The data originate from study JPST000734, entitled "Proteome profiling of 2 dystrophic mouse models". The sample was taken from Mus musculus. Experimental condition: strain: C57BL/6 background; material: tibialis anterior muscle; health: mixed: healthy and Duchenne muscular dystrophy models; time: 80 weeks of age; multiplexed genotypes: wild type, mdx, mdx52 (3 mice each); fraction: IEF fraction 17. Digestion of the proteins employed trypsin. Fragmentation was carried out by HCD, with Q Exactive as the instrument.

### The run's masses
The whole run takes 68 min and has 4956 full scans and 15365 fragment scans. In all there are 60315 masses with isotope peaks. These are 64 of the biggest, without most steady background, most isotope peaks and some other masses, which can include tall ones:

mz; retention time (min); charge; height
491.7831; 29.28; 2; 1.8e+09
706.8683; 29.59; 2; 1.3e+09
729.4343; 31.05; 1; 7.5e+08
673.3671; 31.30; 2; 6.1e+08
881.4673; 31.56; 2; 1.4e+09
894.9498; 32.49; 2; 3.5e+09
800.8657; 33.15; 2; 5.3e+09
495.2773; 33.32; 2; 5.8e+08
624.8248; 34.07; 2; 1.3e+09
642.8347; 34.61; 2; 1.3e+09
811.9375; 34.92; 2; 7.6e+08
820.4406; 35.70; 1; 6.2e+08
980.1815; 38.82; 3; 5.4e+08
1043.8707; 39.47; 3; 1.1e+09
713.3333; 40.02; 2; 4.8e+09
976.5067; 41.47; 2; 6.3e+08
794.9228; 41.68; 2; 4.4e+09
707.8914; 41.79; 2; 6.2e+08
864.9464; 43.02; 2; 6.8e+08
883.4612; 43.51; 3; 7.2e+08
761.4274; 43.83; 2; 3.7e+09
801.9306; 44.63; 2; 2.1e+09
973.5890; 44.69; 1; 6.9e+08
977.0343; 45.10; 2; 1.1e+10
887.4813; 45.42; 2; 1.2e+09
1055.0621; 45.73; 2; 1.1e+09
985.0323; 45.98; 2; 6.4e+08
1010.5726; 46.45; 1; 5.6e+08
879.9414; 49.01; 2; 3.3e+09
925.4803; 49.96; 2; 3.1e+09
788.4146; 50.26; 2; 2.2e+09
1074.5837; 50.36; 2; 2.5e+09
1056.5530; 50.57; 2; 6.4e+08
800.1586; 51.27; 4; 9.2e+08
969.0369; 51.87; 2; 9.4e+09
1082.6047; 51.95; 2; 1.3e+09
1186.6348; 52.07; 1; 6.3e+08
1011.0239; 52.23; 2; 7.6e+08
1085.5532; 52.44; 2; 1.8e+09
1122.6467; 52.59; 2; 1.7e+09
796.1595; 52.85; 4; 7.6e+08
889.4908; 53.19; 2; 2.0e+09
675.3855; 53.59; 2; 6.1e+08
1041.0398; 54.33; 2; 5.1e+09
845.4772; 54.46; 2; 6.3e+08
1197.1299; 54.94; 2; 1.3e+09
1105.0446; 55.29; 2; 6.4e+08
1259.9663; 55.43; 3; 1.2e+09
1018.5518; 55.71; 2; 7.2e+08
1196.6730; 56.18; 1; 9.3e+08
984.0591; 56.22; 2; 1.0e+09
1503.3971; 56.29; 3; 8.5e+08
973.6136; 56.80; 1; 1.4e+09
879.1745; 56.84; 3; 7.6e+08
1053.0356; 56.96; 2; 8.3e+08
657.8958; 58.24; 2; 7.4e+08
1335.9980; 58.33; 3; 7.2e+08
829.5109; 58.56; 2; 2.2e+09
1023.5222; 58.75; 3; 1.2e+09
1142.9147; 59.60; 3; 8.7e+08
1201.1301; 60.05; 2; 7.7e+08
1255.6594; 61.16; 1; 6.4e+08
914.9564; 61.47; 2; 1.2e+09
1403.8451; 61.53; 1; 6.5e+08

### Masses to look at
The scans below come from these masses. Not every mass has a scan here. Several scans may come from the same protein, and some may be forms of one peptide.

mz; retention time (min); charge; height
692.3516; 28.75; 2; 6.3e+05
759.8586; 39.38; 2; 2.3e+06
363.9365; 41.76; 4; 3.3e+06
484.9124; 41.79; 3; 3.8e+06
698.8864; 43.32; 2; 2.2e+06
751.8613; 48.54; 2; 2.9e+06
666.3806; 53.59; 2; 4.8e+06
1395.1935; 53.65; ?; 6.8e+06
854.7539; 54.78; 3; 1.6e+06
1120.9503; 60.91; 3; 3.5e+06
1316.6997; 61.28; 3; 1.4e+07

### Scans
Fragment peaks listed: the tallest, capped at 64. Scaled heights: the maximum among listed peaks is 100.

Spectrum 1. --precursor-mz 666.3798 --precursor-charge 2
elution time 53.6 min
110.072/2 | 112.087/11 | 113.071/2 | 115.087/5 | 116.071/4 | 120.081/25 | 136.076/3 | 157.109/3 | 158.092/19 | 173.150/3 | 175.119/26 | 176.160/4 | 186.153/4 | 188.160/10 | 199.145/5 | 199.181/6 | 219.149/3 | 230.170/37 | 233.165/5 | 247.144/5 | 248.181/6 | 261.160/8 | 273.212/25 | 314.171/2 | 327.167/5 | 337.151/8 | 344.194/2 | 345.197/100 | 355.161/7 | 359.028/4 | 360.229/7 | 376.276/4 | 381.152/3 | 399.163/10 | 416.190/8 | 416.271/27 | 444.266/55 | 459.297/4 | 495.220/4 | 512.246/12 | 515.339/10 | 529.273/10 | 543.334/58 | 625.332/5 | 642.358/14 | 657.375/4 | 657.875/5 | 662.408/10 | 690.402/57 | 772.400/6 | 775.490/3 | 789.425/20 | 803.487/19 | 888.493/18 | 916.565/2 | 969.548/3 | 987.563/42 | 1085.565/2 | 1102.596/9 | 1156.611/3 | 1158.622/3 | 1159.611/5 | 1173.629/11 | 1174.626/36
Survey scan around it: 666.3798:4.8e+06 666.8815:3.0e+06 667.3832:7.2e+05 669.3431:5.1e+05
Top hit: (+229.16)-DVVFLID(-18.01)GSR (confidence 65%); (+229.16)-DVVFLIDGS(-18.01)R (confidence 20%)
The fragments leave the site open.
Source protein: Collagen alpha-3(VI) chain (Col6a3, E9PWQ3)
Ion assignments, taking the likeliest candidate: 112.087 R-17 immonium, 120.081 F immonium, 157.109 y1-18, 158.092 y1-17, 175.119 y1, 199.145 int VV, 219.149 int VF-28, 230.170 whole tag, 233.165 int FL-28, 247.144 int VF, 261.160 int FL, 345.197 b1, 355.161 int ID(-18.01)GS, 360.229 int VFL, 399.163 y4-17, 416.190 y4, 416.271 a2, 444.266 b2, 459.297 int VVFL, 512.246 y5-17, 515.339 a3, 529.273 y5, 543.334 b3, 625.332 y6-17, 642.358 y6, 657.375 precursor-18(2+), 657.875 precursor-18(2+) iso1, 662.408 a4, 690.402 b4, 772.400 y7-17, 775.490 a5, 789.425 y7, 803.487 b5, 888.493 y8, 916.565 b6, 969.548 y9-18, 987.563 y9

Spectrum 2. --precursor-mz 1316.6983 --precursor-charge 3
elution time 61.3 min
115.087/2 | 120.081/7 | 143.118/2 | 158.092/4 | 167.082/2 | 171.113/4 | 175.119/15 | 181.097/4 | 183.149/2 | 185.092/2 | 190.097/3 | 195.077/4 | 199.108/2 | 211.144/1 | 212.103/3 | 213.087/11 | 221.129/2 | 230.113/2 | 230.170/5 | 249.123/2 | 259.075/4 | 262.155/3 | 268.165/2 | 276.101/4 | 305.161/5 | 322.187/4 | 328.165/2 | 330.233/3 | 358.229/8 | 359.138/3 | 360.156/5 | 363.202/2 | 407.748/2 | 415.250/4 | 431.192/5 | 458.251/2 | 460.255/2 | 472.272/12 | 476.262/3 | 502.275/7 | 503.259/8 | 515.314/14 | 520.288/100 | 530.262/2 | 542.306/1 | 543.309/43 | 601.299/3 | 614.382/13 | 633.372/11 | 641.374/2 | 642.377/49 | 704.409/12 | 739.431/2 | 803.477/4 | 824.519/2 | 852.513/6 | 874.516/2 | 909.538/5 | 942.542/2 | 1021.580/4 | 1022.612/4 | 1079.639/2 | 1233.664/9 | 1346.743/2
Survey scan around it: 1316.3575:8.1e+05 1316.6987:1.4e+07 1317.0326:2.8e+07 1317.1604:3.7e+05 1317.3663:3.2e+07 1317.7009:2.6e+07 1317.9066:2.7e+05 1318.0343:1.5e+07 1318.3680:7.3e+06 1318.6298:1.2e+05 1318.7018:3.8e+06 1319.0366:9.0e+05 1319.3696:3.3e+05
Top hit: (+229.16)-QGGAVPIGIGIGNADISEM(+15.99)QTISFIPDFAVAIPTFR (confidence 99%)
Source protein: Collagen alpha-3(VI) chain (Col6a3, E9PWQ3)
Ion assignments: 120.081 F immonium, 143.118 int AV-28, 158.092 y1-17, 171.113 int AV, 175.119 y1, 181.097 int PT-18, 183.149 int PI-28, 185.092 int PD-28, 199.108 int PT, 211.144 int PI, 212.103 int QT-18, 213.087 int PD, 221.129 int TF-28, 230.113 int QT, 230.170 whole tag, 249.123 int TF, 268.165 int AVP, 276.101 int M(+15.99)Q, 305.161 y2-17, 322.187 y2, 330.233 a1, 358.229 b1, 360.156 int PDF, 415.250 b2, 431.192 int PDFA, 472.272 b3, 502.275 y4-18, 503.259 y4-17, 515.314 a4, 520.288 y4, 530.262 int PDFAV, 543.309 b4, 601.299 int PDFAVA, 614.382 a5, 633.372 y5, 642.377 b5, 704.409 y6, 739.431 b6, 803.477 y7, 824.519 a7, 852.513 b7, 874.516 y8, 909.538 b8, 1021.580 y9, 1022.612 b9, 1079.639 b10, 1233.664 y11, 1346.743 y12

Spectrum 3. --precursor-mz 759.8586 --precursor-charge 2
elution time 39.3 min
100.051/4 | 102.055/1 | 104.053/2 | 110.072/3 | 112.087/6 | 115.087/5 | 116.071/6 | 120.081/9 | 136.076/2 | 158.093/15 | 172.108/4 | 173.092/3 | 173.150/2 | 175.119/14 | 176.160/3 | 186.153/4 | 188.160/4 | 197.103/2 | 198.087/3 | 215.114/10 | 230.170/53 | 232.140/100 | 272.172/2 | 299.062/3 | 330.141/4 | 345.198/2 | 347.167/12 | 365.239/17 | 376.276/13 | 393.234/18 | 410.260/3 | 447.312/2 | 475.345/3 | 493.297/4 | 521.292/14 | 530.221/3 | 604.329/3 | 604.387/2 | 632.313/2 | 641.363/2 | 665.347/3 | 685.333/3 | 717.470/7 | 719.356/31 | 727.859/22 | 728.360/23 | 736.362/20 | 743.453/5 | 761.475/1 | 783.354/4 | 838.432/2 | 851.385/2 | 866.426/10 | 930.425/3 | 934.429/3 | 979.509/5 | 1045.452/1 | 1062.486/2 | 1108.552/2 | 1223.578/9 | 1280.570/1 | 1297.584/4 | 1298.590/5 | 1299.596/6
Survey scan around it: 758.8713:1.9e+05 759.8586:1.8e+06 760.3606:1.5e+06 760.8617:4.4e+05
Top hit: (+229.16)-YQM(+15.99)DFLQ(+0.98)DGR (confidence 98%)
Source protein: Titin (Ttn, A2ASS6)
Ion assignments: 104.053 M immonium, 112.087 R-17 immonium, 120.081 F immonium, 136.076 Y immonium, 158.093 y1-17, 175.119 y1, 215.114 y2-17, 230.170 whole tag, 232.140 y2, 330.141 y3-17, 347.167 y3, 365.239 a1, 393.234 b1, 493.297 a2, 521.292 b2, 604.329 b3-64, 719.356 b4-64, 727.859 precursor-64(2+), 728.360 precursor-64(2+) iso1, 736.362 y6, 783.354 b4, 851.385 y7, 866.426 b5-64, 930.425 b5, 934.429 y8-64, 979.509 b6-64, 1062.486 y9-64, 1108.552 b7-64, 1223.578 b8-64

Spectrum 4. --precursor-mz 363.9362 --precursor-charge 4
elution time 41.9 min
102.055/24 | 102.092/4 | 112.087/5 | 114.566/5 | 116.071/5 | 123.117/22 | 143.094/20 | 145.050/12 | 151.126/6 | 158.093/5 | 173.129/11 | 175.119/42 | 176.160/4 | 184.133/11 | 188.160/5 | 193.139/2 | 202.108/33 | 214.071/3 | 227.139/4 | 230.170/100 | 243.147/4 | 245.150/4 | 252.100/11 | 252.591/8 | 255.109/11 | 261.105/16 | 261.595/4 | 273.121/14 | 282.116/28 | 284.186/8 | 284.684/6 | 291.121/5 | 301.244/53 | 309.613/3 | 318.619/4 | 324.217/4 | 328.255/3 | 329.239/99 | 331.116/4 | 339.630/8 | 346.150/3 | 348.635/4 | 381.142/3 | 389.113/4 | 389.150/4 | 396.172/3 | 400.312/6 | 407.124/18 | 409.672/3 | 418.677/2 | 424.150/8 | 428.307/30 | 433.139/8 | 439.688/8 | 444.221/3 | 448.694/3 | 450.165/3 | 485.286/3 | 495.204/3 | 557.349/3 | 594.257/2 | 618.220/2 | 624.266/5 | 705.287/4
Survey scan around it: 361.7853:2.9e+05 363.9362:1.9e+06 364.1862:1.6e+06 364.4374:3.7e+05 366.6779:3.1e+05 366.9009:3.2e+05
Top hit: (+229.16)-VVESLDVGPDR and a calcium ion in place of two protons (+37.947 Da), position not fixed by the fragments (confidence 90%)
Source protein: Collagen alpha-3(VI) chain (Col6a3, E9PWQ3)
Ion assignments: 102.055 E immonium, 112.087 R-17 immonium, 158.093 y1-17, 175.119 y1, 230.170 whole tag, 282.116 y5-18(2+), 291.121 y5(2+), 301.244 a1, 329.239 b1, 339.630 y6-18(2+), 348.635 y6(2+), 396.172 y7-18(2+), 400.312 a2, 407.124 int VGPD(+37.95), 428.307 b2, 439.688 y8-18(2+), 448.694 y8(2+), 557.349 b3

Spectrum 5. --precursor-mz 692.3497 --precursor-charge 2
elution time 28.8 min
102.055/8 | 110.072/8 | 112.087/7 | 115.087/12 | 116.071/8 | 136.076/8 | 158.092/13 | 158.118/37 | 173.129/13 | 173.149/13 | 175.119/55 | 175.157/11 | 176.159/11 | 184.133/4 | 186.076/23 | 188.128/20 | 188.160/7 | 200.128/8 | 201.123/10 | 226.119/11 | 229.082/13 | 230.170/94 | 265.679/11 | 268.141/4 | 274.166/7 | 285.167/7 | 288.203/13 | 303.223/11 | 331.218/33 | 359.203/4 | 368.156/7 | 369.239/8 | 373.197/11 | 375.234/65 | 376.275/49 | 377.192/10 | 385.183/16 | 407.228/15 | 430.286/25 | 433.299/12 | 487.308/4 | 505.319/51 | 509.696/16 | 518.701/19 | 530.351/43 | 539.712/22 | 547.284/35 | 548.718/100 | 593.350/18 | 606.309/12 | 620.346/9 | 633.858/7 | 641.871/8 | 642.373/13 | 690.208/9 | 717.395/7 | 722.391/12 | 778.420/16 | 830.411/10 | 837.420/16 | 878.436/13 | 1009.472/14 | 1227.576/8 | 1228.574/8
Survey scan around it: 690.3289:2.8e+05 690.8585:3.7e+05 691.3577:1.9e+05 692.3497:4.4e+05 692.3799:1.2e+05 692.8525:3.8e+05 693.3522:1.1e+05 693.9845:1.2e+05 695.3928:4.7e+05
Top hit: (+229.16)-TVYEDGDSIR (confidence 99%)
Source protein: Collagen alpha-3(VI) chain (Col6a3, E9PWQ3)
Ion assignments: 102.055 E immonium, 112.087 R-17 immonium, 136.076 Y immonium, 158.092 y1-17, 175.119 y1, 230.170 whole tag, 288.203 y2, 303.223 a1, 331.218 b1, 375.234 y3, 430.286 b2, 547.284 y5, 593.350 b3, 722.391 b4, 837.420 b5, 1009.472 b7

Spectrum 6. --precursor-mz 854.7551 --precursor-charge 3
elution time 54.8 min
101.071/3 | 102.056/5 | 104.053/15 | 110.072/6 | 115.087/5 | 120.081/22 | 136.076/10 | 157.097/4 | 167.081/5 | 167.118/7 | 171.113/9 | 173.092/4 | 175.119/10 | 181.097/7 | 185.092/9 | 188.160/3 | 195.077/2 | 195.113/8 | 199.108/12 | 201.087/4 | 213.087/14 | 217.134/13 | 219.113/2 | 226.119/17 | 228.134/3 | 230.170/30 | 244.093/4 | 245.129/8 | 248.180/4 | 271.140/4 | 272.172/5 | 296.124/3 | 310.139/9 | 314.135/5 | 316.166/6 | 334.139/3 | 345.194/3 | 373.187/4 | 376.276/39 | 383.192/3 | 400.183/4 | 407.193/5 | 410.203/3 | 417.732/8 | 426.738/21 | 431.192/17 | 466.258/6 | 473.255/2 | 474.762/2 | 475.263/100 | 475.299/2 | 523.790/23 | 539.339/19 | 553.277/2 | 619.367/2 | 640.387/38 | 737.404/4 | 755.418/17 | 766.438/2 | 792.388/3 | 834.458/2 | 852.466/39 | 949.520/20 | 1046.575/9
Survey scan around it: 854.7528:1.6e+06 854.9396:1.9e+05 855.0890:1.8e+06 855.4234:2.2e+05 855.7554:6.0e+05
Top hit: AEPTPSPQFPFADMPPPDTYK(+229.16) (confidence 90%)
Source protein: Titin (Ttn, A2ASS6)
Ion assignments: 101.071 Q immonium, 102.056 E immonium, 104.053 M immonium, 120.081 F immonium, 136.076 Y immonium, 157.097 int PS-28, 167.081 int PS-18, 167.118 int PP-28, 171.113 int PT-28, 173.092 a2, 181.097 int PT-18, 185.092 int PS, 195.113 int PP, 199.108 int PT, 201.087 b2, 213.087 int PD, 217.134 int FP-28, 219.113 int FA, 226.119 int PQ, 230.170 whole tag, 245.129 int FP, 296.124 int PDT-18, 310.139 int PPD, 314.135 int PDT, 316.166 int PFA, 334.139 int FAD, 373.187 int PQF, 376.276 y1, 383.192 int PTPS, 407.193 int PPPD, 410.203 int PSPQ, 417.732 y5-18(2+), 426.738 y5(2+), 431.192 int PFAD, 466.258 y6-18(2+), 475.263 y6(2+), 523.790 y7(2+), 539.339 y2, 640.387 y3, 737.404 y4-18, 755.418 y4, 834.458 y5-18, 852.466 y5, 949.520 y6, 1046.575 y7

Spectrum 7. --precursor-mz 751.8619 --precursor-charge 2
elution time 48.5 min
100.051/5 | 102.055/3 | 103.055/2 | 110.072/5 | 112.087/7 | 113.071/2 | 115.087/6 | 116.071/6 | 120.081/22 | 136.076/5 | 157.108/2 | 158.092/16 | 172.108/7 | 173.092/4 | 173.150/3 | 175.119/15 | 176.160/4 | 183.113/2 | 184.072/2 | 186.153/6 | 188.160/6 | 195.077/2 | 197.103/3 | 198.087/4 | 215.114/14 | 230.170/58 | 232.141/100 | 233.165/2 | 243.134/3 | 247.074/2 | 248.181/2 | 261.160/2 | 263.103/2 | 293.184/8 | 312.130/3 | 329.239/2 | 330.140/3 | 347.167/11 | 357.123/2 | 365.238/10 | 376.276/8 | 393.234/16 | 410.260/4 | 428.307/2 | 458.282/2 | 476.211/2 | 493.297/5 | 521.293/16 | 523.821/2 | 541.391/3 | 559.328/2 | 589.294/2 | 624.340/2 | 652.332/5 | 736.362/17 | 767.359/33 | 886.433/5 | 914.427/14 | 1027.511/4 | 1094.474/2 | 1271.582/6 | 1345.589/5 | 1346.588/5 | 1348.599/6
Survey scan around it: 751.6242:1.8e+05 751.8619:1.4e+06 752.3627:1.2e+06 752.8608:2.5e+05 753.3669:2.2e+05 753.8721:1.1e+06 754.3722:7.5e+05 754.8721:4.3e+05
Compared with scan 3, the neutral mass is about 15.99 Da lighter. The peaks in common include that scan's b1, b2, y1, y2, y3 and y6. Moved by the same mass: that scan's b4 to 767.359, b5 to 914.427.
Top hit: (+229.16)-YQMDFLQ(+0.98)DGR (confidence 99%)
Source protein: Titin (Ttn, A2ASS6)
Ion assignments: 112.087 R-17 immonium, 120.081 F immonium, 136.076 Y immonium, 157.108 y1-18, 158.092 y1-17, 175.119 y1, 215.114 y2-17, 230.170 whole tag, 232.141 y2, 233.165 int FL-28, 243.134 int LQ(+0.98), 247.074 int MD, 261.160 int FL, 263.103 int DF, 330.140 y3-17, 347.167 y3, 365.238 a1, 393.234 b1, 476.211 y4, 493.297 a2, 521.293 b2, 589.294 y5, 624.340 a3, 652.332 b3, 736.362 y6, 767.359 b4, 886.433 a5, 914.427 b5, 1027.511 b6, 1271.582 b8

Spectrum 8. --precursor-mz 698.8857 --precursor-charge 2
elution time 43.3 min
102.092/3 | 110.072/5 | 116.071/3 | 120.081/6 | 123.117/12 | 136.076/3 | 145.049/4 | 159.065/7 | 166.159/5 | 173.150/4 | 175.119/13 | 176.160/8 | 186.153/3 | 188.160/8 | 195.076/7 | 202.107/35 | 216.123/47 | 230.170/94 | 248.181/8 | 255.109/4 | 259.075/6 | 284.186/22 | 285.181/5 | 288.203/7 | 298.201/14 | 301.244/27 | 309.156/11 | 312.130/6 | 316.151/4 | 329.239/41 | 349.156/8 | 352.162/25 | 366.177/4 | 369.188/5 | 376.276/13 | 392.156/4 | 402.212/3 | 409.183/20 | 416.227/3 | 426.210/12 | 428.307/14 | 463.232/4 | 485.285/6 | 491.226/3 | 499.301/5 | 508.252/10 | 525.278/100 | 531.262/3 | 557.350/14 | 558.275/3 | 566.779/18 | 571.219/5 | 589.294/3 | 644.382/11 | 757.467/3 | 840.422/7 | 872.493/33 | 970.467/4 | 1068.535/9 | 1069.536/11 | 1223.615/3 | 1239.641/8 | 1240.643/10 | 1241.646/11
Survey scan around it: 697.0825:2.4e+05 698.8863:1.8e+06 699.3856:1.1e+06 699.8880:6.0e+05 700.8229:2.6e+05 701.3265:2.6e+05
Relative to scan 4, the neutral mass is about 55.96 Da lighter. Shared peaks include scan 4's b1, b2, b3 and y1.
Top hit: (+229.16)-VVESLDVGPD(-18.01)R (confidence 90%)
Source protein: Collagen alpha-3(VI) chain (Col6a3, E9PWQ3)
Ion assignments: 175.119 y1, 195.076 int PD(-18.01), 230.170 whole tag, 255.109 y2-17, 301.244 a1, 316.151 int VES, 329.239 b1, 352.162 y3-17, 369.188 y3, 409.183 y4-17, 426.210 y4, 428.307 b2, 508.252 y5-17, 525.278 y5, 557.350 b3, 644.382 b4, 757.467 b5, 840.422 y8, 872.493 b6, 1068.535 y10, 1069.536 y10 iso1

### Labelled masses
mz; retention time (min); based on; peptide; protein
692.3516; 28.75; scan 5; (+229.16)-TVYEDGDSIR; Col6a3
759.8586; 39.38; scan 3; (+229.16)-YQM(+15.99)DFLQ(+0.98)DGR; Ttn
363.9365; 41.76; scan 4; (+229.16)-VVESLDVGPDR, carrying a calcium ion in place of two protons (+37.947 Da) at an undetermined site; Col6a3
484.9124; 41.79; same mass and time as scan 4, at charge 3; (+229.16)-VVESLDVGPDR plus a calcium ion in place of two protons (+37.947 Da), site not determined; Col6a3
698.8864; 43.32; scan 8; (+229.16)-VVESLDVGPD(-18.01)R; Col6a3
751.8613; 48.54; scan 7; (+229.16)-YQMDFLQ(+0.98)DGR; Ttn
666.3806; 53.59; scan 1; (+229.16)-DVVFLID(-18.01)GSR (site uncertain); Col6a3
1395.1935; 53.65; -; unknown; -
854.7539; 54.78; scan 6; AEPTPSPQFPFADMPPPDTYK(+229.16); Ttn
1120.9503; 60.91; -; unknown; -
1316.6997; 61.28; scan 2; (+229.16)-QGGAVPIGIGIGNADISEM(+15.99)QTISFIPDFAVAIPTFR; Col6a3

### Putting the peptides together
- Scans 1, 2, 4, 5 and 8: 4 peptides of Collagen alpha-3(VI) chain (Col6a3, E9PWQ3). These scans cover residues 1051-1061, 1154-1189, 1230-1239 and 1665-1674 of its 3284 residues.
- Scans 3, 6 and 7: 2 peptides of Titin (Ttn, A2ASS6). These scans cover residues 874-894 and 1339-1348 of its 35213 residues.